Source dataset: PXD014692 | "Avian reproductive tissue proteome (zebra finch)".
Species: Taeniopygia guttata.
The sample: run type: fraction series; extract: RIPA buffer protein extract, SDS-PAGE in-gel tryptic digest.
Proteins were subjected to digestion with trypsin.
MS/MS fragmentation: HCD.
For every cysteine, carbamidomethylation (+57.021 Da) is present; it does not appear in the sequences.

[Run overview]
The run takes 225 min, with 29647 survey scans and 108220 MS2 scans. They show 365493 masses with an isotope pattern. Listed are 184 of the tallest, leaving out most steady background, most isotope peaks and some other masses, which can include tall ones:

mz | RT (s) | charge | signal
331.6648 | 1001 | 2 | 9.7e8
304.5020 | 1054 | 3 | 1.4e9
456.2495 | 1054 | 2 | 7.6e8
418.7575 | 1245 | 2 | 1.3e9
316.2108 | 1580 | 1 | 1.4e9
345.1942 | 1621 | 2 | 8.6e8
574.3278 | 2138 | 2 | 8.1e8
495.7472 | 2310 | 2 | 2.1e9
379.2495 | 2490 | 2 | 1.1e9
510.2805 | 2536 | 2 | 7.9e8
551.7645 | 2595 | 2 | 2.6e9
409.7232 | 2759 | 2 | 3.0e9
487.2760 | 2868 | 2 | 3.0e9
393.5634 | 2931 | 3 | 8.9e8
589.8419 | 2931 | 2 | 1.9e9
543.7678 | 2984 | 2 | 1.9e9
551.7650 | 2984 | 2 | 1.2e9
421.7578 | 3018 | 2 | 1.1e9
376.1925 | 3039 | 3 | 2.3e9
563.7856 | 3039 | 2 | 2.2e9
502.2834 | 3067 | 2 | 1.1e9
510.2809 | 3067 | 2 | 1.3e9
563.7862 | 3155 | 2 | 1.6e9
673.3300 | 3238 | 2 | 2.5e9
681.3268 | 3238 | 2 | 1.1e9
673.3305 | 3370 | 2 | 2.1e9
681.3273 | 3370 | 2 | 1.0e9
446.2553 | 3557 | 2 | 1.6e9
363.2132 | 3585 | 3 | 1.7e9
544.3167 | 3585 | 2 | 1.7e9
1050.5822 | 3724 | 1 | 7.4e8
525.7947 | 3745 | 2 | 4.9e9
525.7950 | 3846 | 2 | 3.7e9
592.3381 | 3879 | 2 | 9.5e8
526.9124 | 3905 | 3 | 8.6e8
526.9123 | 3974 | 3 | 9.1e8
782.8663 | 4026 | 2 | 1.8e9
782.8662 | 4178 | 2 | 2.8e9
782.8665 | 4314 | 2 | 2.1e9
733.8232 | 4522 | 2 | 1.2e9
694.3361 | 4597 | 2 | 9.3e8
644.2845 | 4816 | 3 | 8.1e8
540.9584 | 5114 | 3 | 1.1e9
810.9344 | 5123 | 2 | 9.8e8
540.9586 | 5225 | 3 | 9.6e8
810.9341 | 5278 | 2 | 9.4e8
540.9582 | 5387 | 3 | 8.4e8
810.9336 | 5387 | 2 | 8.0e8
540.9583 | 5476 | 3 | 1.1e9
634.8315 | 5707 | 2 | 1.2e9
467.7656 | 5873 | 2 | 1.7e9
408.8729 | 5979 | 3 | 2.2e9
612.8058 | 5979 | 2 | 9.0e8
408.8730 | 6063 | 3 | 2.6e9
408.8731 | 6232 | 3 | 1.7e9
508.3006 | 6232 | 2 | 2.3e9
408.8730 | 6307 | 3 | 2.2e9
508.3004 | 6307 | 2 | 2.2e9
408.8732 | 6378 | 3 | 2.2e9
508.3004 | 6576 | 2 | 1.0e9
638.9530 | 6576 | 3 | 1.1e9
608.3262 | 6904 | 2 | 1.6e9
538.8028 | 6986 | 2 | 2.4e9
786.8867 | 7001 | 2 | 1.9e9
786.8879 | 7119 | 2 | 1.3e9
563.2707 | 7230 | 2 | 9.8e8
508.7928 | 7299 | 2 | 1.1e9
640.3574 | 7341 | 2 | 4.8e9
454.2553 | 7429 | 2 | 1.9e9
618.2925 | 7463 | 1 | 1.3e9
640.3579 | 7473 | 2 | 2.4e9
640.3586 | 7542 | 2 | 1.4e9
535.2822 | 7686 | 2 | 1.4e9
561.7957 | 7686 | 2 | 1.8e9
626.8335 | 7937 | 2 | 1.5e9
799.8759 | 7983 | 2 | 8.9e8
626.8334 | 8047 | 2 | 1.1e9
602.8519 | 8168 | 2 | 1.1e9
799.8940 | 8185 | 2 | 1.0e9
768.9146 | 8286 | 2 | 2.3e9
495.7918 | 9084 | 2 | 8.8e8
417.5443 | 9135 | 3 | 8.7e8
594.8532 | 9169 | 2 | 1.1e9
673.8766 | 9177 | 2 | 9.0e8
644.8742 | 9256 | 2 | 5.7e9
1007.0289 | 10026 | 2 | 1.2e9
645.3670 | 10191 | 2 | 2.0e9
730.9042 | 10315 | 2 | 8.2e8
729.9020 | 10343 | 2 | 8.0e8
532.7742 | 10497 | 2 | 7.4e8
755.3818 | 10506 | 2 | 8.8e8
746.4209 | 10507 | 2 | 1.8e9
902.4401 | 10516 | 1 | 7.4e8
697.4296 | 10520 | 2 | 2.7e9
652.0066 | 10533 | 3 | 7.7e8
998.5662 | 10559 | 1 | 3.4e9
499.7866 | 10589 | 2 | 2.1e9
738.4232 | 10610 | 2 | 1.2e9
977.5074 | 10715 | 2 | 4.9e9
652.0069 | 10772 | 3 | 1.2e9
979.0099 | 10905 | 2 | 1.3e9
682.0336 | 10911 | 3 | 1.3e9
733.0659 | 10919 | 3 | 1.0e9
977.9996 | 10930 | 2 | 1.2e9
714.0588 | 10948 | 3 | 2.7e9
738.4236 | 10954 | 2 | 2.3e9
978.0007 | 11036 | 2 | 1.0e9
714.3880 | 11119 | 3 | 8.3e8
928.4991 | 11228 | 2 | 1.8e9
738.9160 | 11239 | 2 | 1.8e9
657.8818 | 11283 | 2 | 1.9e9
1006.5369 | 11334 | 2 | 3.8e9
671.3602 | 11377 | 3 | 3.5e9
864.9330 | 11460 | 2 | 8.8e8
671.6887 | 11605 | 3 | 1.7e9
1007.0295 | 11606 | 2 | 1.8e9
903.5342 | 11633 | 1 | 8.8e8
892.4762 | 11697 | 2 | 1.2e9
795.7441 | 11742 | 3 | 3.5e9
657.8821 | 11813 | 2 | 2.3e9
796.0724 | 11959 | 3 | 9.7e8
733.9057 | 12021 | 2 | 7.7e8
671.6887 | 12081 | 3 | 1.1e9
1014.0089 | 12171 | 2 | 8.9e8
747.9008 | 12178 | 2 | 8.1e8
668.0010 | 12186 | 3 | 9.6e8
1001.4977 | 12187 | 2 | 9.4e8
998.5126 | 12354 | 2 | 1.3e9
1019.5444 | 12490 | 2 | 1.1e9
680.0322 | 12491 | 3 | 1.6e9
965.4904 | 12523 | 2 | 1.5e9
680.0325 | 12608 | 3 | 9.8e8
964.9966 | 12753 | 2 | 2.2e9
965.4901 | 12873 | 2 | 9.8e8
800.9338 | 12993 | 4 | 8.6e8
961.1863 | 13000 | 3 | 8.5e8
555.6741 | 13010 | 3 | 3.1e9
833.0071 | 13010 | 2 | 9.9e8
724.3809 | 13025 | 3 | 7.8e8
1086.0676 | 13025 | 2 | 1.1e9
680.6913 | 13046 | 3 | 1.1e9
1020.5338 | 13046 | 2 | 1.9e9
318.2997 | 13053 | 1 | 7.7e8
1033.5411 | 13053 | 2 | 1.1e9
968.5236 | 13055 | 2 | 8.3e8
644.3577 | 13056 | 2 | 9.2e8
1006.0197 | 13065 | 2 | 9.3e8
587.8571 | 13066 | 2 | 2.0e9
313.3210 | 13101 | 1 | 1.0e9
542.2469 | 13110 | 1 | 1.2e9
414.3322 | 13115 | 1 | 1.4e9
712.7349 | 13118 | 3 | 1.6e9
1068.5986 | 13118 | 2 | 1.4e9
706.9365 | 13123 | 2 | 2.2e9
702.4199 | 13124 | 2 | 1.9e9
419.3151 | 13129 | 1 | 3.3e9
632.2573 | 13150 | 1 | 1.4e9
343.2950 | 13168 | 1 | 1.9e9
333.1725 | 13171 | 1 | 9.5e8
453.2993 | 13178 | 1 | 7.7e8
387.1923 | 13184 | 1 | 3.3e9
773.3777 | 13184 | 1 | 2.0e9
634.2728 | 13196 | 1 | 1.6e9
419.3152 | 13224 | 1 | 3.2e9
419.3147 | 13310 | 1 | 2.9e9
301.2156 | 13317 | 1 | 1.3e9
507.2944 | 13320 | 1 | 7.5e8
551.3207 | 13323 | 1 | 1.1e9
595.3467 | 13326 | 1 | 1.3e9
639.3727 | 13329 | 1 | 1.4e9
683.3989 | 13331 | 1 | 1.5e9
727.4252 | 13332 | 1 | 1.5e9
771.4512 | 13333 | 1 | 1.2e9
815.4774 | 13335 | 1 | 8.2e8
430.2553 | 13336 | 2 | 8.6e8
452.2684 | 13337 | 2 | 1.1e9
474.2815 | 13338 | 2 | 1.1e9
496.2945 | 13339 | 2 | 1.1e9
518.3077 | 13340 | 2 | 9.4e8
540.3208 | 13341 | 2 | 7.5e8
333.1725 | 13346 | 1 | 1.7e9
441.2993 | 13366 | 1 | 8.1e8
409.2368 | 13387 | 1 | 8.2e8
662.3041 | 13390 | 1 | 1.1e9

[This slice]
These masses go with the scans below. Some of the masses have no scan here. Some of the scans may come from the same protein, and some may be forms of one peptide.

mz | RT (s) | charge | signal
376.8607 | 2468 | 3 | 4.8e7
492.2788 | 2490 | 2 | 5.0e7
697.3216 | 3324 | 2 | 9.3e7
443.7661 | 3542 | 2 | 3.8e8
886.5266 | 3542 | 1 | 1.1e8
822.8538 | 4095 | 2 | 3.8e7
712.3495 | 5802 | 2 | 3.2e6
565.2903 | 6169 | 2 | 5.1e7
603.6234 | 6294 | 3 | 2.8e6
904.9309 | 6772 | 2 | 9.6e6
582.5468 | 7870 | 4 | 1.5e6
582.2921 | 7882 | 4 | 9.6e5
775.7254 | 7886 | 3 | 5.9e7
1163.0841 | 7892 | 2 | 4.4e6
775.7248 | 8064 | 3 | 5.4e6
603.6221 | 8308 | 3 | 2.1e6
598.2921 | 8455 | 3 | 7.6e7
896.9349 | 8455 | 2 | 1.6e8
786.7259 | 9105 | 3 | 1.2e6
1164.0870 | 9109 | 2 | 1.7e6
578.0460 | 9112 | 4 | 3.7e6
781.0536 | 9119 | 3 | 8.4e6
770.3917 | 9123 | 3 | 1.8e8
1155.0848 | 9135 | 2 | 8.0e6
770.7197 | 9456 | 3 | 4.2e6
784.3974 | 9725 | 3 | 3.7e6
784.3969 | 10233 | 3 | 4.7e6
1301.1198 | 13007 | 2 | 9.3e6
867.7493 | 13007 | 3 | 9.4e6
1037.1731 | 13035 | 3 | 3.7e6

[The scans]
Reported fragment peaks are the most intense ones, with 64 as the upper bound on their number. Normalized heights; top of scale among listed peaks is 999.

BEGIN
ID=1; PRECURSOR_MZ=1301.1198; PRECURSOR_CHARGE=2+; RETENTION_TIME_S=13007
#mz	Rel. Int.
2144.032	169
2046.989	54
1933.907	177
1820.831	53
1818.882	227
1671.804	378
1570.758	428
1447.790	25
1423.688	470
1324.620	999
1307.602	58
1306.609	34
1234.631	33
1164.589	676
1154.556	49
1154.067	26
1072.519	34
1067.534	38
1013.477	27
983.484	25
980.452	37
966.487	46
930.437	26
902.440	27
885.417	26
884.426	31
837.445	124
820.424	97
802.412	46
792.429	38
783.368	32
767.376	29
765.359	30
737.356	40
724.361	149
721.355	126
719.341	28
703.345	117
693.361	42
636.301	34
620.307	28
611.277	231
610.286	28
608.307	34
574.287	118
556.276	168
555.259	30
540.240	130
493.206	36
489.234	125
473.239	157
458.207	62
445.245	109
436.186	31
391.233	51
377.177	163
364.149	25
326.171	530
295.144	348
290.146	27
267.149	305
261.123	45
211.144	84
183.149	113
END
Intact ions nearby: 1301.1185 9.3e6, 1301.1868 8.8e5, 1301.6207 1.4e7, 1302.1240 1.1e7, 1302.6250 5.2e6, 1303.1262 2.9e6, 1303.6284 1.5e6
Fragment assignments: 183.149 int(PL-CO), 211.144 int(PL), 261.123 int(YP), 267.149 a2, 290.146 y2, 295.144 b2, 326.171 int(PLD), 364.149 int(DFT), 377.177 y3, 458.207 b3, 473.239 int(PLDF), 489.234 int(YPLD), 540.240 y4, 555.259 b4, 574.287 y10-NH3 2+, 611.277 y5, 703.345 y12-H2O 2+, 721.355 int(PLDFTF), 724.361 y6, 765.359 b6-H2O, 783.368 b6, 820.424 y7-NH3, 837.445 y7, 902.440 a7, 930.437 b7, 966.487 y8, 1013.477 b8-H2O, 1067.534 y9, 1072.519 y18 2+, 1164.589 y10, 1306.609 y11-H2O, 1307.602 y11-NH3, 1324.620 y11, 1423.688 y12, 1570.758 y13, 1671.804 y14, 1818.882 y15, 1933.907 y16, 2046.989 y17, 2144.032 y18
Possible identities:
* FFYPLDFTFVCPTEIIAYSDR (99%)

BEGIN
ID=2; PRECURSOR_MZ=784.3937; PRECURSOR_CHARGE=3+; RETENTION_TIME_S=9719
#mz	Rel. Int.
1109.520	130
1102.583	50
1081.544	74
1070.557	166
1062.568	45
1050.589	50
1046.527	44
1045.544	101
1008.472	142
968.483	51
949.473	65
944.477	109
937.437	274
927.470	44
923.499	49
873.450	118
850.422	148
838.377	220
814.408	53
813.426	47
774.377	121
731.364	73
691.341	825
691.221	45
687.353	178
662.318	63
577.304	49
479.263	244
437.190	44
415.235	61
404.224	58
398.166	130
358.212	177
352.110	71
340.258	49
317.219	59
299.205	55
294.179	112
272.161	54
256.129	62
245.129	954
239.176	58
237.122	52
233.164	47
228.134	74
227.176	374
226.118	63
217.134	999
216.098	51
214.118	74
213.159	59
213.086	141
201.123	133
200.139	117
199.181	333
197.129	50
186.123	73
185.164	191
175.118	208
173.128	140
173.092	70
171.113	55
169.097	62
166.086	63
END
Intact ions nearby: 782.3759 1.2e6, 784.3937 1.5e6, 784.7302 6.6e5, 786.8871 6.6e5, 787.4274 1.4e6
Fragment assignments: 169.097 int(PA), 171.113 int(IG), 173.092 int(TA), 186.123 int(GK), 213.086 int(PD), 217.134 a2, 245.129 b2, 272.161 int(TAV), 294.179 y2, 299.205 int(IGK), 358.212 b3, 398.166 int(PDGQ), 415.235 b4, 479.263 y4, 577.304 b11-H2O 2+, 691.341 y6, 774.377 y7-CH4SO, 838.377 y7, 873.450 y8-CH4SO, 923.499 b9, 937.437 y8, 944.477 y9-CH4SO, 1008.472 y9, 1070.557 b10, 1109.520 y10
Possible identities:
* [+26.0157]-AFIGKPAPDFTATAVM[+15.9949]PDGQFK (90%)

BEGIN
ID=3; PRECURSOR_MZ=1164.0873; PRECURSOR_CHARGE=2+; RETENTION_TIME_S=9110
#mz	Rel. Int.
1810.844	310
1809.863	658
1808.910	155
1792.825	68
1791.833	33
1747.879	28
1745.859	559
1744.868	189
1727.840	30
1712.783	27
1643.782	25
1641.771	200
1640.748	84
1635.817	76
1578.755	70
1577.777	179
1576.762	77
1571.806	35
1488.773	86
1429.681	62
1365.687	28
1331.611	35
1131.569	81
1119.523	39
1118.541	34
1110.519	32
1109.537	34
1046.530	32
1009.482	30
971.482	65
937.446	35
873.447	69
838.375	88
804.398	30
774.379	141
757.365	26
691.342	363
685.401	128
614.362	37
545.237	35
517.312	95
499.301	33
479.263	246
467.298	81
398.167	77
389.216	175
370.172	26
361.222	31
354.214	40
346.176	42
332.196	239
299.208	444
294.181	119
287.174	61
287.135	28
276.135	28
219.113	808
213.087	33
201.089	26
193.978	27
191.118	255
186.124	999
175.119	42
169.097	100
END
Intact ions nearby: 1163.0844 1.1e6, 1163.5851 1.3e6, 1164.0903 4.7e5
Fragment assignments: 191.118 a2, 219.113 b2, 294.181 y2, 299.208 int(IGK), 332.196 b3, 354.214 int(GKPA), 361.222 a4, 389.216 b4, 398.167 int(PDGQ), 479.263 y4, 499.301 b5-H2O, 517.312 b5, 545.237 int(PDGQF), 614.362 b6, 685.401 b7, 691.342 y6, 774.379 y7-CH4SO, 838.375 y7, 873.447 y8-CH4SO, 937.446 y8, 1109.537 y10, 1118.541 y21-H2O 2+, 1576.762 y15-CH4SO, 1577.777 y15-CH4SO isotope, 1640.748 y15, 1791.833 y17-NH3, 1792.825 y17-NH3 isotope
Possible identities:
* AFIGKPAPDFTATAVM[+15.9949]PDGQFK selected as M+2 (99%)

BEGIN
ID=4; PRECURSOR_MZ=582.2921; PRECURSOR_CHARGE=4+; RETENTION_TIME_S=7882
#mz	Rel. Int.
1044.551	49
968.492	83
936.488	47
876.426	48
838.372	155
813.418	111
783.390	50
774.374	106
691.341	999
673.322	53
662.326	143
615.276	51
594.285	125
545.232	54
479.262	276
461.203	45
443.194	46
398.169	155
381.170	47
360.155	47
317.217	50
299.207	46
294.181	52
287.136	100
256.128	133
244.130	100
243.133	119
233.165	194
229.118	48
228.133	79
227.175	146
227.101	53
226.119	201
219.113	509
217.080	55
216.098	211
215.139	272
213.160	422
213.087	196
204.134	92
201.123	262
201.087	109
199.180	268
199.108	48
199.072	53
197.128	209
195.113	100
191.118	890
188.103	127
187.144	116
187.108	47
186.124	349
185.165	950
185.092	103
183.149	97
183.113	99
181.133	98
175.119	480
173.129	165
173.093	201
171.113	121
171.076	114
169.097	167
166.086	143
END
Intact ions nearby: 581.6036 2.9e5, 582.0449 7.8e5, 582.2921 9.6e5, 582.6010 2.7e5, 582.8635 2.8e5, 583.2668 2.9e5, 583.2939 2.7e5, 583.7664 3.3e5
Fragment assignments: 191.118 a2, 219.113 b2, 226.119 int(ATA-H2O), 244.130 int(ATA), 294.181 y2, 299.207 int(IGK), 360.155 int(PDF), 398.169 int(PDGQ), 461.203 int(PDFT), 479.262 y4, 545.232 int(PDGQF), 594.285 y5, 691.341 y6, 774.374 y7-CH4SO, 838.372 y7, 1044.551 b10
Possible identities:
* AFIGKPAPDFTATAVM[+15.9949]PDGQFK selected as M+1 (90%)

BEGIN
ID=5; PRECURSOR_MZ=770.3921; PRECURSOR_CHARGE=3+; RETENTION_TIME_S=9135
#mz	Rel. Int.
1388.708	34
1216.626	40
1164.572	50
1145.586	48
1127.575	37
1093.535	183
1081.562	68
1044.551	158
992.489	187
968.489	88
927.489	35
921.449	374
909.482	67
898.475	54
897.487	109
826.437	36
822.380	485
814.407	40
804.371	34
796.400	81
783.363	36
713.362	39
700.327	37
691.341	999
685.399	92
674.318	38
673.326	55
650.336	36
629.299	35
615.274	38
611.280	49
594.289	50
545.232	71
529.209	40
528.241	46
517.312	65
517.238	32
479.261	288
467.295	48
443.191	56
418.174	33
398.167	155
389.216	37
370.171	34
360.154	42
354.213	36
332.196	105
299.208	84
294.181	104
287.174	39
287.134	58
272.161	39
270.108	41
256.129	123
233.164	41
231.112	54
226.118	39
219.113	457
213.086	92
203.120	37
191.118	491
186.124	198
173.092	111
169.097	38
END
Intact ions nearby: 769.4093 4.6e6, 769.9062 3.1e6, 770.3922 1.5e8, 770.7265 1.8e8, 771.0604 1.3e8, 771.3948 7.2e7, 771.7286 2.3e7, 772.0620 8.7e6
Against scan 2, the neutral mass is about 42.00 Da lighter. Shared peaks include scan 2's y2, y4 and y6.
Fragment assignments: 169.097 int(PA), 173.092 int(TA), 186.124 int(GK), 191.118 a2, 213.086 int(PD), 219.113 b2, 270.108 int(PDG), 272.161 int(TAV), 294.181 y2, 299.208 int(IGK), 332.196 b3, 354.213 int(GKPA), 360.154 int(PDF), 389.216 b4, 398.167 int(PDGQ), 479.261 y4, 517.312 b5, 528.241 int(PAPDF), 545.232 int(PDGQF), 594.289 y5, 650.336 b13-H2O 2+, 673.326 y6-H2O, 674.318 y6-NH3, 685.399 b7, 691.341 y6, 804.371 y7-H2O, 822.380 y7, 897.487 b9, 921.449 y8, 992.489 y9, 1044.551 b10, 1093.535 y10, 1164.572 y11, 1216.626 b12, 1388.708 b14
Possible identities:
* AFIGKPAPDFTATAVMPDGQFK (99%)

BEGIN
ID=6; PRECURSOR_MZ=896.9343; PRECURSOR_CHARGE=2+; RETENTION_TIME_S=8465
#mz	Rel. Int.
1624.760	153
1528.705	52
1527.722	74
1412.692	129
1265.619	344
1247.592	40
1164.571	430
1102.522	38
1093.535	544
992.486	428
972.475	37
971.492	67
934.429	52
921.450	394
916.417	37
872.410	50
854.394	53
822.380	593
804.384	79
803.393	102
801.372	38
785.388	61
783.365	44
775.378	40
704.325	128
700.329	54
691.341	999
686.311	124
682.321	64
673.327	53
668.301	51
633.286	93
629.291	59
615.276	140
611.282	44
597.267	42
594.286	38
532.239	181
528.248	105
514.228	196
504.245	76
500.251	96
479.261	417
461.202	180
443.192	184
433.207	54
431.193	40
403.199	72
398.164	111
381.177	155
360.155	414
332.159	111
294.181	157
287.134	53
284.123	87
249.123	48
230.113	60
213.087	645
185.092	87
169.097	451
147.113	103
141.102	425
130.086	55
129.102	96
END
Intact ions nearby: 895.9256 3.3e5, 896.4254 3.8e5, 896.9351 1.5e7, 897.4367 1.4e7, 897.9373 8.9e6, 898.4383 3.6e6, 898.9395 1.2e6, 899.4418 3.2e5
Relative to scan 5, this peptide measures about 516.30 Da lighter. The peaks in common include scan 5's y4, y5, y6, y7, y8, y9, y10 and y11. Moved by the same mass: that scan's b7 to 169.097 (b2 here), b9 to 381.177 (b4 here), b10 to 528.248 (b5 here), b12 to 700.329 (b7 here), b14 to 872.410 (b9 here).
Fragment assignments: 129.102 y1-H2O, 130.086 y1-NH3, 141.102 a2, 147.113 y1, 169.097 b2, 185.092 int(PD-CO), 213.087 int(PD), 249.123 int(FT), 284.123 int(APD), 294.181 y2, 360.155 int(PDF), 381.177 b4, 398.164 int(PDGQ), 403.199 int(TAVM), 431.193 int(APDF), 461.202 int(PDFT), 479.261 y4, 500.251 a5, 528.248 b5, 532.239 int(PDFTA), 594.286 y5, 611.282 b6-H2O, 629.291 b6, 633.286 int(PDFTAT), 673.327 y6-H2O, 682.321 b7-H2O, 691.341 y6, 700.329 b7, 783.365 b8-H2O, 801.372 b8, 822.380 y7, 872.410 b9, 921.450 y8, 992.486 y9, 1093.535 y10, 1102.522 b11, 1164.571 y11, 1265.619 y12, 1412.692 y13, 1527.722 y14, 1624.760 y15
Possible identities:
* PAPDFTATAVMPDGQFK (99%)

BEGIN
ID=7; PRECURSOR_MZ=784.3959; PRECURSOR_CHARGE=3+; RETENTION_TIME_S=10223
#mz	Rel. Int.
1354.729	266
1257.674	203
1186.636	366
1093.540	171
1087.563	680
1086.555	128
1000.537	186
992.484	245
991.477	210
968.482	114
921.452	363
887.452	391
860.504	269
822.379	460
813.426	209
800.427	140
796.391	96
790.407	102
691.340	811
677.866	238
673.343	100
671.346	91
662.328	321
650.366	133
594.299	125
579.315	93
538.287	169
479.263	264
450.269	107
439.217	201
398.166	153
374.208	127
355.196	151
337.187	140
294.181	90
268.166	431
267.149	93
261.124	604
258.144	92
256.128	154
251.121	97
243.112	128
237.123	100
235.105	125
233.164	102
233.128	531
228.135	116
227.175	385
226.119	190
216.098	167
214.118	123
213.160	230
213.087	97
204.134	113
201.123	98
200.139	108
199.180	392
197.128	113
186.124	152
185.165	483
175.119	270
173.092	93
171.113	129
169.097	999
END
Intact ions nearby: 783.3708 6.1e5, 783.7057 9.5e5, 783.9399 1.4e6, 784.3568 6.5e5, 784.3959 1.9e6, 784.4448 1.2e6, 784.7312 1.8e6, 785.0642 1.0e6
Relative to scan 5, this peptide measures about 42.01 Da heavier. Shared peaks include scan 5's y2, y4, y6, y7, y8, y9 and y10. Shifted by that mass: that scan's b2 to 261.124, b3 to 374.208, b10 to 1086.555.
Fragment assignments: 233.128 a2, 243.112 b2-H2O, 261.124 b2, 294.181 y2, 374.208 b3, 398.166 int(PDGQ), 479.263 y4, 671.346 b13-H2O 2+, 691.340 y6, 822.379 y7, 921.452 y8, 992.484 y9, 1086.555 b10, 1093.540 y10
Possible identities:
* [+42.0106]-AFIGKPAPDFTATAVMPDGQFK (90%)

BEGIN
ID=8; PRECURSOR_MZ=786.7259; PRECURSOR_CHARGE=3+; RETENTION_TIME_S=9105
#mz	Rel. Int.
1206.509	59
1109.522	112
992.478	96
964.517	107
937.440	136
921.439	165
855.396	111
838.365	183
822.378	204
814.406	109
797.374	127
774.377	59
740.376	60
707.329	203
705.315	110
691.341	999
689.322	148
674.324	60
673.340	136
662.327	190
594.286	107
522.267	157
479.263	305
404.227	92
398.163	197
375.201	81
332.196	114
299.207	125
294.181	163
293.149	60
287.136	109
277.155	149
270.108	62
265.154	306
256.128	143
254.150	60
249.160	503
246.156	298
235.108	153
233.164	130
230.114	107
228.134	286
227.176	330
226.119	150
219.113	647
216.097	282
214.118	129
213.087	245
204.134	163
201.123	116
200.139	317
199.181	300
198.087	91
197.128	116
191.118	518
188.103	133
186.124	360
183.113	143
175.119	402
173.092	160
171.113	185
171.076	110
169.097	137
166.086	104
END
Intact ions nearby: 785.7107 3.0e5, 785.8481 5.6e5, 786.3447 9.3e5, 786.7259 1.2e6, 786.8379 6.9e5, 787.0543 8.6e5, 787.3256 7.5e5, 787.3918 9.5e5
Fragment assignments: 191.118 a2, 219.113 b2, 270.108 int(PDG), 277.155 y2-NH3, 294.181 y2, 299.207 int(IGK), 332.196 b3, 398.163 int(PDGQ), 404.227 y3-H2O, 479.263 y4, 594.286 y5, 673.340 y6-H2O, 674.324 y6-NH3, 691.341 y6, 774.377 y7-CH4SO, 838.365 y7, 937.440 y8, 1109.522 y10
Possible identities:
* AFIGKPTPDFTATAVM[+15.9949]PDGQFK selected as M+3 (70%)
* AFIGKP[+15.9949]TPDFTATAVMPDGQFK selected as M+3 (10%)
* AFIGKPTP[+15.9949]DFTATAVMPDGQFK selected as M+3 (10%)
Localization is not certain.

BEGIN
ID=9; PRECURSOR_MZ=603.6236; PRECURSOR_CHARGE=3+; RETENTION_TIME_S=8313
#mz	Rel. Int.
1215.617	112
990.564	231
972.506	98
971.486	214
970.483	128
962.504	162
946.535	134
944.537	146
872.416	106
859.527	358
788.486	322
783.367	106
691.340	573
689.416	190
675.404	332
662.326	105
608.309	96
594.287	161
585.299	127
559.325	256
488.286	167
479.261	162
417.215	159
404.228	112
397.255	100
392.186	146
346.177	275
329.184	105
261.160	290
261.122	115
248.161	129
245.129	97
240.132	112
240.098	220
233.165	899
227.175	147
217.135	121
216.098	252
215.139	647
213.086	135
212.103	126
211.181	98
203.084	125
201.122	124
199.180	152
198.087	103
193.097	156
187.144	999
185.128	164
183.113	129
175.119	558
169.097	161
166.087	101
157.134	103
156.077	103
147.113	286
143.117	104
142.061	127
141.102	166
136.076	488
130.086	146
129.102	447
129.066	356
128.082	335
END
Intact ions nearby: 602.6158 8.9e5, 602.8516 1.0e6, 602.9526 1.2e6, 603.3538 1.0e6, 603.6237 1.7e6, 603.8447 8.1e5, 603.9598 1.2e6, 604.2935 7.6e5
Relative to scan 6, this peptide measures about 15.99 Da heavier. Recurring here: scan 6's b2, b9, y1, y4, y5 and y6.
Fragment assignments: 129.102 y1-H2O, 130.086 y1-NH3, 141.102 a2, 147.113 y1, 169.097 b2, 240.132 y4 2+, 346.177 y6 2+, 404.228 y3-H2O, 479.261 y4, 594.287 y5, 691.340 y6, 783.367 b8-H2O, 872.416 b9, 971.486 b10
Possible identities:
* PAPDFTATAVM[+15.9949]PDGQFK (90%)

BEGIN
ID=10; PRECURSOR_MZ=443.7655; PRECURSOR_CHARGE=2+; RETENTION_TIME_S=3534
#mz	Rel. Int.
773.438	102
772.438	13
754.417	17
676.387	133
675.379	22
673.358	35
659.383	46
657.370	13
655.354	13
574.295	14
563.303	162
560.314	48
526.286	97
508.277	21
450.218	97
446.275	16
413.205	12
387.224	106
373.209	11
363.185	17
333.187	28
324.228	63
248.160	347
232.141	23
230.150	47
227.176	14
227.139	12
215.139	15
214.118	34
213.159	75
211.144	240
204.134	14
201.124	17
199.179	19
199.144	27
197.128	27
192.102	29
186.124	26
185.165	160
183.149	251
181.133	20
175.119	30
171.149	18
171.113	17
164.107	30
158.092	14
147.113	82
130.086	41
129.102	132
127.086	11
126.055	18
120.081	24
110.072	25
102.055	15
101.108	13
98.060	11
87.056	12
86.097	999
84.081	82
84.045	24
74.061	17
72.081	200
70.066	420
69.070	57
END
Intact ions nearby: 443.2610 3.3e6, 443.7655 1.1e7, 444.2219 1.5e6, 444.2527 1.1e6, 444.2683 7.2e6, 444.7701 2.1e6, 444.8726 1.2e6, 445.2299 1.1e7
Fragment assignments: 70.066 imm(P), 74.061 imm(T), 84.081 imm(K-NH3), 86.097 imm(L/I), 101.108 imm(K), 129.102 y1-H2O, 130.086 y1-NH3, 147.113 y1, 183.149 a2, 199.179 int(LI-CO), 201.124 int(IS), 211.144 b2, 227.176 int(LI), 230.150 y2-H2O, 248.160 y2, 324.228 b3, 363.185 y3, 387.224 y7 2+, 450.218 y4, 526.286 int(PLISD), 563.303 y5, 676.387 y6, 773.438 y7
Possible identities:
* IPLISDTK (99%)

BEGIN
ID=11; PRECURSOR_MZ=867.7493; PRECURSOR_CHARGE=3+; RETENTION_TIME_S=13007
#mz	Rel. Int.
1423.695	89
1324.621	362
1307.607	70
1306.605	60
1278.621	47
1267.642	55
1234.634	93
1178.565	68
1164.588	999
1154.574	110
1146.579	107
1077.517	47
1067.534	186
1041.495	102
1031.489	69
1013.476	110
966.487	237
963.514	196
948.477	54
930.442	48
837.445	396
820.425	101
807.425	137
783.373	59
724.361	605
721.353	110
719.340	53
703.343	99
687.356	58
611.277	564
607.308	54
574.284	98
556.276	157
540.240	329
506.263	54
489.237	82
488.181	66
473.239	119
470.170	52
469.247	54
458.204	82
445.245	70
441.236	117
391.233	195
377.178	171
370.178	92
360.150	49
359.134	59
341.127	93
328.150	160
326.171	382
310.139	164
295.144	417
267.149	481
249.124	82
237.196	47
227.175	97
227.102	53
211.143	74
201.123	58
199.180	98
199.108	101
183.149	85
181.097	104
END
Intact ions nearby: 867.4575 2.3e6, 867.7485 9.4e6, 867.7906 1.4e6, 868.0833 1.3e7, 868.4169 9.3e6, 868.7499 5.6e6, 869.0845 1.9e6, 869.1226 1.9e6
Same neutral mass as scan 1, in a different charge state and at about the same time. Shared peaks include that scan's y5, y6, y7, y8, y9, y10, y11 and y12.
Fragment assignments: 181.097 int(PT-H2O), 183.149 int(PL-CO), 199.108 int(PT), 199.180 int(II-CO), 211.143 int(PL), 227.175 int(II), 249.124 int(FT), 267.149 a2, 295.144 b2, 310.139 int(PTE-H2O), 326.171 int(PLD), 328.150 int(PTE), 360.150 y3-NH3, 377.178 y3, 441.236 int(PTEI), 458.204 b3, 473.239 int(PLDF), 488.181 int(CPTE), 489.237 int(YPLD), 540.240 y4, 574.284 y10-NH3 2+, 611.277 y5, 703.343 y12-H2O 2+, 721.353 int(PLDFTF), 724.361 y6, 783.373 b6, 820.425 y7-NH3, 837.445 y7, 930.442 b7, 948.477 y8-H2O, 966.487 y8, 1013.476 b8-H2O, 1031.489 b8, 1067.534 y9, 1146.579 y10-H2O, 1164.588 y10, 1178.565 b9, 1306.605 y11-H2O, 1307.607 y11-H2O isotope, 1324.621 y11, 1423.695 y12
Possible identities:
* FFYPLDFTFVCPTEIIAYSDR (99%)

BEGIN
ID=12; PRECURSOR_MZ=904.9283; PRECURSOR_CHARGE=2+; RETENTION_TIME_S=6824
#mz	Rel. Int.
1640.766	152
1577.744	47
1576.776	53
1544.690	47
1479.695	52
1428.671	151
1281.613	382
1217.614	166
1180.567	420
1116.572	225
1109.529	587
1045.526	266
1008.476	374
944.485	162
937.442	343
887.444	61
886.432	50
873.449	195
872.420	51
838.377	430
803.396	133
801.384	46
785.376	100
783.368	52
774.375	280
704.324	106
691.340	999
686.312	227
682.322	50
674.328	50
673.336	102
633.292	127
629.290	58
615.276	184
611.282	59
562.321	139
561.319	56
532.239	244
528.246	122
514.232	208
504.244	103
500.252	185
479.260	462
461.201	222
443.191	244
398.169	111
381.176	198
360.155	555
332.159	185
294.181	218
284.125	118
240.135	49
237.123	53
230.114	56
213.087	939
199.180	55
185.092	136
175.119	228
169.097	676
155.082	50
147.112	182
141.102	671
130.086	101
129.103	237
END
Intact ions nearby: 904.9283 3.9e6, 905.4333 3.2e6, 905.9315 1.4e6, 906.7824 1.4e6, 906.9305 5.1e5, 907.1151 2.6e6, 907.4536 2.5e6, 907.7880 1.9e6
The same neutral mass as scan 9, in a different charge state, but 25 min earlier. Recurring here: that scan's b2, b9, y1, y4 and y6.
Fragment assignments: 129.103 y1-H2O, 130.086 y1-NH3, 141.102 a2, 147.112 y1, 169.097 b2, 185.092 int(PD-CO), 213.087 int(PD), 284.125 int(APD), 294.181 y2, 360.155 int(PDF), 381.176 b4, 398.169 int(PDGQ), 461.201 int(PDFT), 479.260 y4, 500.252 a5, 528.246 b5, 532.239 int(PDFTA), 611.282 b6-H2O, 629.290 b6, 633.292 int(PDFTAT), 673.336 y6-H2O, 682.322 b7-H2O, 691.340 y6, 774.375 y7-CH4SO, 783.368 b8-H2O, 801.384 b8, 838.377 y7, 872.420 b9, 873.449 y8-CH4SO, 937.442 y8, 944.485 y9-CH4SO, 1008.476 y9, 1045.526 y10-CH4SO, 1109.529 y10, 1116.572 y11-CH4SO, 1180.567 y11, 1217.614 y12-CH4SO, 1281.613 y12, 1428.671 y13, 1640.766 y15
Possible identities:
* PAPDFTATAVM[+15.9949]PDGQFK (99%)

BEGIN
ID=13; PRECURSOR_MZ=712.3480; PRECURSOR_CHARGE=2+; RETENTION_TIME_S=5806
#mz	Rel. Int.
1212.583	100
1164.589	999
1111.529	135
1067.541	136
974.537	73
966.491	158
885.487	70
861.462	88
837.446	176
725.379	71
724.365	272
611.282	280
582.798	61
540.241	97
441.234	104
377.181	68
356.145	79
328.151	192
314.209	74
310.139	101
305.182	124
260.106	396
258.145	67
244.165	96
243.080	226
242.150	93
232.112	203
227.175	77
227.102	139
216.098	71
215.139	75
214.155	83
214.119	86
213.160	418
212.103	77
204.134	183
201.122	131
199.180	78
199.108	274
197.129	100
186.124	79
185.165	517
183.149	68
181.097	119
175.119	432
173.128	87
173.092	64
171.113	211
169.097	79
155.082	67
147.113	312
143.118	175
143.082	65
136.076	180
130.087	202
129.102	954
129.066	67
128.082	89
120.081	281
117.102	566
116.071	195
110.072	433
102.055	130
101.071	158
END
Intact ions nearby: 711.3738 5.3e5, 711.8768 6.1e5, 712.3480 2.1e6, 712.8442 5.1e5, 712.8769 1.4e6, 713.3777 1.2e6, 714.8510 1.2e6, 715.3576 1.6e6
Against scan 1, this peptide measures about 1177.54 Da lighter. Shared peaks include that scan's y3, y4, y5, y6, y7, y8, y9 and y10.
Fragment assignments: 102.055 imm(E), 136.076 imm(Y), 175.119 y1, 232.112 a2, 260.106 b2, 310.139 int(PTE-H2O), 328.151 int(PTE), 377.181 y3, 441.234 int(PTEI), 540.241 y4, 582.798 y10 2+, 611.282 y5, 724.365 y6, 837.446 y7, 966.491 y8, 1067.541 y9, 1164.589 y10
Possible identities:
* VCPTEIIAYSDR (99%)

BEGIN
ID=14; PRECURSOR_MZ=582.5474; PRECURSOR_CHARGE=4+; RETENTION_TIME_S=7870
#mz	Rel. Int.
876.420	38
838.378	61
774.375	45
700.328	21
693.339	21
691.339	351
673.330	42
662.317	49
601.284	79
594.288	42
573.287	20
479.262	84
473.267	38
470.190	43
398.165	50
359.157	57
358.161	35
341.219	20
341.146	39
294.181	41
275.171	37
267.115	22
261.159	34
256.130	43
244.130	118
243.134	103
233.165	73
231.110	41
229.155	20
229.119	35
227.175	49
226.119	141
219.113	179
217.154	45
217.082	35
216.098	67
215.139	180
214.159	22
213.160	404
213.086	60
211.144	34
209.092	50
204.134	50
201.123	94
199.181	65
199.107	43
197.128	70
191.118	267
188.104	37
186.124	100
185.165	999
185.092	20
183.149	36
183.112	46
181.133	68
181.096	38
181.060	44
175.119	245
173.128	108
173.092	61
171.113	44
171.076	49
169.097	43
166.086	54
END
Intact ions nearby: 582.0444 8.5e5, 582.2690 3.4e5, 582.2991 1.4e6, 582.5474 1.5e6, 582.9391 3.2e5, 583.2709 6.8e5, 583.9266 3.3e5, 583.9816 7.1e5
Fragment assignments: 191.118 a2, 219.113 b2, 294.181 y2, 479.262 y4, 594.288 y5, 673.330 y6-H2O, 691.339 y6, 774.375 y7-CH4SO, 838.378 y7
Possible identities:
* AFIGKPAPDFTATAVM[+15.9949]PDGQFK selected as M+2 (90%)

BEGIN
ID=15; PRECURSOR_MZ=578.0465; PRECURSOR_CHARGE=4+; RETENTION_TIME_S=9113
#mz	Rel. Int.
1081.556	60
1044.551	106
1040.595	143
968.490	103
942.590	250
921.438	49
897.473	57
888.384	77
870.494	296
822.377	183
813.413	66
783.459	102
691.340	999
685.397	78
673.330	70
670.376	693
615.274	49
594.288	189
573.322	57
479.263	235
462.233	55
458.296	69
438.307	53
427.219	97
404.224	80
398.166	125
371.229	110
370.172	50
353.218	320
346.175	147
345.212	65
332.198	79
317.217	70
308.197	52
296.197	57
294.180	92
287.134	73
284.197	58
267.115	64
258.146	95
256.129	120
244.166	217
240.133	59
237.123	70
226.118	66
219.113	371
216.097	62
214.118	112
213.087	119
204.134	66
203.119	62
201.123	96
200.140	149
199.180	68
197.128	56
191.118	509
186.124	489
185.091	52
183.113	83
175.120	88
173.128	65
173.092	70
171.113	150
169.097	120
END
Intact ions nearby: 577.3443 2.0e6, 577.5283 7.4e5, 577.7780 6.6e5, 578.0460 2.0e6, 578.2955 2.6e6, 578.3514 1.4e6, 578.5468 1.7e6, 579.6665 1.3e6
The same neutral mass as scan 5, at another charge and at about the same time. Recurring here: that scan's b9, b10, y2, y4, y5, y6, y7 and y8.
Fragment assignments: 191.118 a2, 219.113 b2, 240.133 y4 2+, 294.180 y2, 332.198 b3, 346.175 y6 2+, 398.166 int(PDGQ), 462.233 y4-NH3, 479.263 y4, 594.288 y5, 673.330 y6-H2O, 685.397 b7, 691.340 y6, 822.377 y7, 897.473 b9, 921.438 y8, 1044.551 b10
Possible identities:
* AFIGKPAPDFTATAVMPDGQFK (99%)
Another precursor seems to contribute: LGLSIPDLTPK, 2+, precursor 577.34. Ions: 171.113 b2, 244.166 y2, 284.197 b3, 345.212 y3, 371.229 b4, 458.296 y4, 573.322 y5, 670.376 y6, 783.459 y7, 870.494 y8, 1040.595 y10

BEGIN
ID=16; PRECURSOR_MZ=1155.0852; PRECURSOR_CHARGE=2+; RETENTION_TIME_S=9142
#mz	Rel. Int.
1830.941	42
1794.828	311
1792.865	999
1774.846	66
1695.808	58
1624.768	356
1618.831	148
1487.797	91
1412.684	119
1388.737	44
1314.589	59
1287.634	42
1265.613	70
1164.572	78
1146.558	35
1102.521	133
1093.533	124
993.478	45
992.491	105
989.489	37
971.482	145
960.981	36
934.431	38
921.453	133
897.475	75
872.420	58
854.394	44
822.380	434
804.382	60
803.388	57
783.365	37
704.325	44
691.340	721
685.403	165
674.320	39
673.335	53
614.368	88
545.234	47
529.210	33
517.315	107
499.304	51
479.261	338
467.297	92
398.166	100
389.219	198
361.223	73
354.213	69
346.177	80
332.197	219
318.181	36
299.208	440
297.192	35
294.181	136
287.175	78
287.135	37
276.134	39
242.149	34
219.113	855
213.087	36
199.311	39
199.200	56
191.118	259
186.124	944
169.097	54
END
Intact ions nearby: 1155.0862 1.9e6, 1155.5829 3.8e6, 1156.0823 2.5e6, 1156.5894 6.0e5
Same neutral mass as scan 15, in a different charge state and at about the same time. Shared peaks include scan 15's b3, b7, b9, y2, y4, y6, y7 and y8.
Fragment assignments: 169.097 int(PA), 186.124 int(GK), 191.118 a2, 213.087 int(PD), 219.113 b2, 276.134 int(QF), 294.181 y2, 297.192 int(KPA), 299.208 int(IGK), 318.181 int(FIG), 332.197 b3, 354.213 int(GKPA), 361.223 a4, 389.219 b4, 398.166 int(PDGQ), 479.261 y4, 499.304 b5-H2O, 517.315 b5, 545.234 int(PDGQF), 614.368 b6, 673.335 y6-H2O, 674.320 y6-NH3, 685.403 b7, 691.340 y6, 804.382 y7-H2O, 822.380 y7, 897.475 b9, 921.453 y8, 960.981 y18 2+, 989.489 y19 2+, 992.491 y9, 1093.533 y10, 1146.558 p-NH3 2+, 1164.572 y11, 1265.613 y12, 1388.737 b14, 1412.684 y13, 1487.797 b15, 1618.831 b16, 1624.768 y15, 1695.808 y16, 1774.846 y17-H2O, 1792.865 y17
Possible identities:
* AFIGKPAPDFTATAVMPDGQFK (99%)

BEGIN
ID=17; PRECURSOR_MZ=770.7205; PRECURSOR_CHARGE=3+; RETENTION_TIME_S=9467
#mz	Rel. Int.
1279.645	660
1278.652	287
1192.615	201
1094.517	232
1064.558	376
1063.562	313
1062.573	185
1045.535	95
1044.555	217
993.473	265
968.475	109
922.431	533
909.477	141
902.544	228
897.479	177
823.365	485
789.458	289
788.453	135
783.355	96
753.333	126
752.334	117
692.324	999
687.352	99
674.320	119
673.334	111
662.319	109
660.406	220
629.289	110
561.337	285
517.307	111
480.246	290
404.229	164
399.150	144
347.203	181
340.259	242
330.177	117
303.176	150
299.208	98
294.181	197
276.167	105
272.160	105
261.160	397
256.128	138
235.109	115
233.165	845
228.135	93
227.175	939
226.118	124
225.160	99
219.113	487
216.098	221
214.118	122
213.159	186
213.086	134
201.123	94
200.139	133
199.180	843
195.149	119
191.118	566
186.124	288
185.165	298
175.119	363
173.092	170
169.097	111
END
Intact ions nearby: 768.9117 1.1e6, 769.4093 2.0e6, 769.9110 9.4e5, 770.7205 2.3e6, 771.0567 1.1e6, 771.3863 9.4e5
Relative to scan 15, the neutral mass is about 0.98 Da heavier. Shared peaks include scan 15's b2, b9, b10 and y2. Moved by the same mass: that scan's y4 to 480.246, y6 to 692.324, y7 to 823.365, y8 to 922.431.
Fragment assignments: 191.118 a2, 219.113 b2, 272.160 int(TAV), 294.181 y2, 299.208 int(IGK), 399.150 int(PDGQ[+0.9840]), 480.246 y4, 517.307 b5, 629.289 int(PAPDFT), 674.320 y6-H2O, 692.324 y6, 823.365 y7, 897.479 b9, 922.431 y8, 993.473 y9, 1044.555 b10, 1094.517 y10
Possible identities:
* AFIGKPAPDFTATAVMPDGQ[+0.9840]FK (95%)

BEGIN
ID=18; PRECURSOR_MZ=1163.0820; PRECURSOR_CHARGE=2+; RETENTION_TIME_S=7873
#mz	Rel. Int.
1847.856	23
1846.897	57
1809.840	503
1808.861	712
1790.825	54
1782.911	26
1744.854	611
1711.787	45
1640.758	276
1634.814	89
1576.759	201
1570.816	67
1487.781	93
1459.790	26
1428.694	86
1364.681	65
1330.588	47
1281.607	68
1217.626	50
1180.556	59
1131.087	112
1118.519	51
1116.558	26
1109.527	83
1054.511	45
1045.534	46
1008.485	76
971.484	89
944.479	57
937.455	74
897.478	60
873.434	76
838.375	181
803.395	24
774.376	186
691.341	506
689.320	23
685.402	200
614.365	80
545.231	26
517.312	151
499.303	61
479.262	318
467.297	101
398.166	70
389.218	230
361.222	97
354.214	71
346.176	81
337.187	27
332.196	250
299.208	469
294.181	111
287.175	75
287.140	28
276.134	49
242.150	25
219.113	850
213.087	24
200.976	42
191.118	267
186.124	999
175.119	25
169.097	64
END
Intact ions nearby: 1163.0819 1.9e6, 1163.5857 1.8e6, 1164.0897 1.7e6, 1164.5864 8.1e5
Against scan 15, this peptide measures about 15.99 Da heavier. Recurring here: that scan's b2, b3, b7, b9, y2, y4 and y6. Moved by the same mass: scan 15's y7 to 838.375.
Fragment assignments: 169.097 int(PA), 186.124 int(GK), 191.118 a2, 213.087 int(PD), 219.113 b2, 276.134 int(QF), 294.181 y2, 299.208 int(IGK), 332.196 b3, 354.214 int(GKPA), 361.222 a4, 389.218 b4, 398.166 int(PDGQ), 479.262 y4, 499.303 b5-H2O, 517.312 b5, 545.231 int(PDGQF), 614.365 b6, 685.402 b7, 691.341 y6, 774.376 y7-CH4SO, 838.375 y7, 897.478 b9, 937.455 y8, 944.479 y9-CH4SO, 1008.485 y9, 1045.534 y10-CH4SO, 1109.527 y10, 1116.558 y11-CH4SO, 1131.087 p-CH4SO 2+, 1180.556 y11, 1281.607 y12, 1364.681 y13-CH4SO, 1428.694 y13, 1459.790 a15, 1487.781 b15, 1570.816 b16-CH4SO, 1576.759 y15-CH4SO, 1634.814 b16, 1640.758 y15, 1711.787 y16, 1744.854 y17-CH4SO, 1782.911 b18-CH4SO, 1790.825 y17-H2O, 1808.861 y17, 1846.897 b18
Possible identities:
* AFIGKPAPDFTATAVM[+15.9949]PDGQFK (99%)

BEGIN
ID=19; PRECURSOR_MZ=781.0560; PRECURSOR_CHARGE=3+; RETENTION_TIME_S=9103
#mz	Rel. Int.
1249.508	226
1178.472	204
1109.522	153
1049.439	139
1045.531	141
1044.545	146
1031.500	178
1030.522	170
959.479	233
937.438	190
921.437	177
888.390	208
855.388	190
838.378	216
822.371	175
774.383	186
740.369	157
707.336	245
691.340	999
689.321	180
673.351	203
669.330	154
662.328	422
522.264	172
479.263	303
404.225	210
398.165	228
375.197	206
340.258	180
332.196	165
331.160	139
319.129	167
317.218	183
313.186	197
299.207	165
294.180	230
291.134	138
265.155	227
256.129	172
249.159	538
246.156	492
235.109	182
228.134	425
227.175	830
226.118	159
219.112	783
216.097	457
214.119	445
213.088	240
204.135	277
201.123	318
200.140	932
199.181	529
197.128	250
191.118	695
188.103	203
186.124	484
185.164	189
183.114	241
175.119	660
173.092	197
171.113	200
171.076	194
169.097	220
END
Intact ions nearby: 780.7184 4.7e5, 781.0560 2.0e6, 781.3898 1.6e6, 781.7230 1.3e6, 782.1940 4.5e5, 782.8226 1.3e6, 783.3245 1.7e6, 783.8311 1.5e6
Fragment assignments: nothing assigned
Possible identities: no reliable match

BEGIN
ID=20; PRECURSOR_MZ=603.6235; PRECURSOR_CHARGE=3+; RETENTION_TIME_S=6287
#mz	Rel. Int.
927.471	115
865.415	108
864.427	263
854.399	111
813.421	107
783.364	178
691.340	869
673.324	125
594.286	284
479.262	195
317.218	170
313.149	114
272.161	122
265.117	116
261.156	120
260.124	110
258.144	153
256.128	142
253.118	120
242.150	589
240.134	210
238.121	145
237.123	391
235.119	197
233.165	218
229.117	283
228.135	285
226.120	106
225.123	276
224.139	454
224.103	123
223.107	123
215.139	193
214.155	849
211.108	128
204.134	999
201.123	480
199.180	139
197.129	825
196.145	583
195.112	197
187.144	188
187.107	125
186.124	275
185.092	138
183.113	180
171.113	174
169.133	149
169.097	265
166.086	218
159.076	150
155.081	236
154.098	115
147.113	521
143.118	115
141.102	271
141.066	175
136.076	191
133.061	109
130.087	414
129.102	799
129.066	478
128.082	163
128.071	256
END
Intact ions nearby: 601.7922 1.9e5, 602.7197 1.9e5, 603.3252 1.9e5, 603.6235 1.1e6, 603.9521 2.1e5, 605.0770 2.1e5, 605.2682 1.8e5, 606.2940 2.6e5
Same precursor as scan 9, but 34 min earlier. Shared peaks include scan 9's b2, y1, y4, y4 2+, y5 and y6.
Fragment assignments: 129.102 y1-H2O, 130.087 y1-NH3, 141.102 a2, 147.113 y1, 169.097 b2, 240.134 y4 2+, 272.161 int(TAV), 479.262 y4, 594.286 y5, 673.324 y6-H2O, 691.340 y6, 783.364 b8-H2O, 854.399 b9-H2O
Possible identities:
* PAPDFTATAVM[+15.9949]PDGQFK (85%)

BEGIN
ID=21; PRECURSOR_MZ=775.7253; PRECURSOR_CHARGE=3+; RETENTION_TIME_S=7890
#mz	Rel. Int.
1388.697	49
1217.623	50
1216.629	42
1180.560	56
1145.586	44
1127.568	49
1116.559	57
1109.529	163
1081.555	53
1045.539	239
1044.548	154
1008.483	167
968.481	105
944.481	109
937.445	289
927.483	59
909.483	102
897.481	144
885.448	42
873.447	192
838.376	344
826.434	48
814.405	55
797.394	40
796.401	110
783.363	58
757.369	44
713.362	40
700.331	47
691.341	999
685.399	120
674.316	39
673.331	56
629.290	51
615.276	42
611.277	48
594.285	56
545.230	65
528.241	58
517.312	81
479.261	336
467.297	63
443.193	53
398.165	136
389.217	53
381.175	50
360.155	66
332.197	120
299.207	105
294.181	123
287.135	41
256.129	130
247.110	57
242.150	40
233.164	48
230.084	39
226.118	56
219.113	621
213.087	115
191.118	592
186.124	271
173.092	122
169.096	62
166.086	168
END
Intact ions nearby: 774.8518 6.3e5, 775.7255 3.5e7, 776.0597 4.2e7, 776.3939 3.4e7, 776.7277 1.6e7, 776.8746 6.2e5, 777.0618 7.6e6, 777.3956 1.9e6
Same neutral mass as scan 18, in a different charge state and at about the same time. Shared peaks include scan 18's y2, y4, y6, y7, y8, y9, y10 and y11.
Fragment assignments: 169.096 int(PA), 173.092 int(TA), 186.124 int(GK), 191.118 a2, 213.087 int(PD), 219.113 b2, 247.110 int(VM[+15.9949]), 294.181 y2, 299.207 int(IGK), 332.197 b3, 360.155 int(PDF), 381.175 int(PAPD), 389.217 b4, 398.165 int(PDGQ), 479.261 y4, 517.312 b5, 528.241 int(PAPDF), 594.285 y5, 629.290 int(PAPDFT), 673.331 y6-H2O, 674.316 y6-NH3, 685.399 b7, 691.341 y6, 838.376 y7, 873.447 y8-CH4SO, 897.481 b9, 937.445 y8, 944.481 y9-CH4SO, 1008.483 y9, 1044.548 b10, 1109.529 y10, 1116.559 y11-CH4SO, 1127.568 y21 2+, 1145.586 b11, 1180.560 y11, 1216.629 b12, 1217.623 b12 isotope
Possible identities:
* AFIGKPAPDFTATAVM[+15.9949]PDGQFK (99%)

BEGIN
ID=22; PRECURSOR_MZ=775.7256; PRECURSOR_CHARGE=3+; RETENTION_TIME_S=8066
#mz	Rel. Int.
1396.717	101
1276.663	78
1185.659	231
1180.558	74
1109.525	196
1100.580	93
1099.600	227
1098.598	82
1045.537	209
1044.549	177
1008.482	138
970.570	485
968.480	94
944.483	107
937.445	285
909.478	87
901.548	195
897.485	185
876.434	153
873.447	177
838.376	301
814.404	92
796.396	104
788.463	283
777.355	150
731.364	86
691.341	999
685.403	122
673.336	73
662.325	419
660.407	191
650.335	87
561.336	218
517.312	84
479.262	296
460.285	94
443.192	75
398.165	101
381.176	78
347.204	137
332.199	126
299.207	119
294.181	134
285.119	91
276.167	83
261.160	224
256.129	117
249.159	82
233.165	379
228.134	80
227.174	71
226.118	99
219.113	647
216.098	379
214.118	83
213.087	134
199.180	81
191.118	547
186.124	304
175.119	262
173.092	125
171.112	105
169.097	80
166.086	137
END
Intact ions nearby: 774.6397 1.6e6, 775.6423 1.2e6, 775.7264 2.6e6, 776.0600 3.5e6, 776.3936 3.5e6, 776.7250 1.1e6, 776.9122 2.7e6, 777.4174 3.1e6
Same precursor as scan 21, but 3 min later. Shared peaks include that scan's y2, y4, y6, y7, y8, y9, y10 and y11.
Fragment assignments: 191.118 a2, 219.113 b2, 294.181 y2, 299.207 int(IGK), 332.199 b3, 381.176 int(PAPD), 398.165 int(PDGQ), 479.262 y4, 517.312 b5, 650.335 b13-H2O 2+, 673.336 y6-H2O, 685.403 b7, 691.341 y6, 838.376 y7, 873.447 y8-CH4SO, 897.485 b9, 937.445 y8, 944.483 y9-CH4SO, 1008.482 y9, 1044.549 b10, 1045.537 y10-CH4SO, 1109.525 y10, 1180.558 y11
Possible identities:
* AFIGKPAPDFTATAVM[+15.9949]PDGQFK (99%)

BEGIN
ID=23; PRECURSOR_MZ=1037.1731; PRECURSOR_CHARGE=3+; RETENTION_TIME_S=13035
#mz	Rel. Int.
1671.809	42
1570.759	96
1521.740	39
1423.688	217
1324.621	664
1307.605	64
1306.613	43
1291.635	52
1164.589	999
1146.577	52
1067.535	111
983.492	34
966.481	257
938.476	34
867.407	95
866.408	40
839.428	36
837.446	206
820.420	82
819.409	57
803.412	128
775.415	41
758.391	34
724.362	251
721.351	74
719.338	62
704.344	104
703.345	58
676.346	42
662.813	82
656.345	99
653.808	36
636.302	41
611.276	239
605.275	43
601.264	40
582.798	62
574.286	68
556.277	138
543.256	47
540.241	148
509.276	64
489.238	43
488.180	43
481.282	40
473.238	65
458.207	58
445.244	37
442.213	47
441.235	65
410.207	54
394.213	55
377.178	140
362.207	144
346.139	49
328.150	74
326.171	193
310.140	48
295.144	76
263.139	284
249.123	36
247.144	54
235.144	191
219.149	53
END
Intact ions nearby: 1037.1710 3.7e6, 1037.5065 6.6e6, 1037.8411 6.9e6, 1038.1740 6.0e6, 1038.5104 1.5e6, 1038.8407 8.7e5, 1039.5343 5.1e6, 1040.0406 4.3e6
Against scan 11, this peptide measures about 508.27 Da heavier. The peaks in common include scan 11's y4, y5, y6, y7, y9, y10, y11 and y12. Shifted by that mass: that scan's b2 to 803.412 (b6 here), b3 to 966.481 (b7 here), b6 to 1291.635 (b10 here).
Fragment assignments: 219.149 int(VF-CO), 235.144 a2, 247.144 int(VF), 249.123 int(FT), 263.139 b2, 295.144 int(FF), 310.140 int(PTE-H2O), 326.171 int(PLD), 328.150 int(PTE), 362.207 b3, 377.178 y3, 394.213 int(VFF), 441.235 int(PTEI), 442.213 int(FFF), 458.207 int(FFY), 473.238 int(PLDF), 481.282 a4, 488.180 int(CPTE), 509.276 b4, 540.241 y4, 574.286 y10-NH3 2+, 582.798 y10 2+, 605.275 int(FFFY), 611.276 y5, 653.808 y11-H2O 2+, 656.345 b5, 662.813 y11 2+, 703.345 y12-H2O 2+, 721.351 int(PLDFTF), 724.362 y6, 775.415 a6, 803.412 b6, 820.420 y7-NH3, 837.446 y7, 938.476 a7, 966.481 b7, 1067.535 y9, 1146.577 y10-H2O, 1164.589 y10, 1291.635 b10, 1306.613 y11-H2O, 1307.605 y11-H2O isotope, 1324.621 y11, 1423.688 y12, 1521.740 b12-H2O, 1570.759 y13, 1671.809 y14
Possible identities:
* YVVFFFYPLDFTFVCPTEIIAYSDR (99%)

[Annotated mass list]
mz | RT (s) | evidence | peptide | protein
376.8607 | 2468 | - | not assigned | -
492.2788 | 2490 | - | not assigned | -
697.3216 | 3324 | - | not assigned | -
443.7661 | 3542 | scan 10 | IPLISDTK | PRDX1
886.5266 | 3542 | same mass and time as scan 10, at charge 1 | IPLISDTK | PRDX1
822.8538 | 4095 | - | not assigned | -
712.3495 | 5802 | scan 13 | VCPTEIIAYSDR | PRDX1
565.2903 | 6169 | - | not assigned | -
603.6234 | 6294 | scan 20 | PAPDFTATAVM[+15.9949]PDGQFK | PRDX1
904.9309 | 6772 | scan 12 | PAPDFTATAVM[+15.9949]PDGQFK | PRDX1
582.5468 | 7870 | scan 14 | AFIGKPAPDFTATAVM[+15.9949]PDGQFK selected as M+2 | PRDX1
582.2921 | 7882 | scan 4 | AFIGKPAPDFTATAVM[+15.9949]PDGQFK selected as M+1 | PRDX1
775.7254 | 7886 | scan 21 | AFIGKPAPDFTATAVM[+15.9949]PDGQFK | PRDX1
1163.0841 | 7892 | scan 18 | AFIGKPAPDFTATAVM[+15.9949]PDGQFK | PRDX1
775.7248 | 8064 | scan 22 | AFIGKPAPDFTATAVM[+15.9949]PDGQFK | PRDX1
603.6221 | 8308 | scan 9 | PAPDFTATAVM[+15.9949]PDGQFK | PRDX1
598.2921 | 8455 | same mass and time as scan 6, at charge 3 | PAPDFTATAVMPDGQFK | PRDX1
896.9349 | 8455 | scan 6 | PAPDFTATAVMPDGQFK | PRDX1
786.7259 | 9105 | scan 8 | AFIGKPTPDFTATAVM[+15.9949]PDGQFK selected as M+3 (site uncertain) | a variant or close relative of PRDX1
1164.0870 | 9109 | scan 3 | AFIGKPAPDFTATAVM[+15.9949]PDGQFK selected as M+2 | PRDX1
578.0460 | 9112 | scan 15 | AFIGKPAPDFTATAVMPDGQFK | PRDX1
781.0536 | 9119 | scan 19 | not assigned | -
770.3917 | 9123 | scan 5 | AFIGKPAPDFTATAVMPDGQFK | PRDX1
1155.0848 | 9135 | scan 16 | AFIGKPAPDFTATAVMPDGQFK | PRDX1
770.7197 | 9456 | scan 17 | AFIGKPAPDFTATAVMPDGQ[+0.9840]FK | PRDX1
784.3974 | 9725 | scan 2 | [+26.0157]-AFIGKPAPDFTATAVM[+15.9949]PDGQFK | PRDX1
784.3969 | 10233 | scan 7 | [+42.0106]-AFIGKPAPDFTATAVMPDGQFK | PRDX1
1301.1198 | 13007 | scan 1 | FFYPLDFTFVCPTEIIAYSDR | PRDX1
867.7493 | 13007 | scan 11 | FFYPLDFTFVCPTEIIAYSDR | PRDX1
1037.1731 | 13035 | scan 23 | YVVFFFYPLDFTFVCPTEIIAYSDR | PRDX1

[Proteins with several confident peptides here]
- Scans 1, 2, 3, 4, 5, 6, 7, 8, 9, 10, 11, 12, 13, 14, 15, 16, 17, 18, 20, 21, 22 and 23: 7 peptides of Peroxiredoxin-1 (PRDX1, H0ZCB9) or of its close relatives.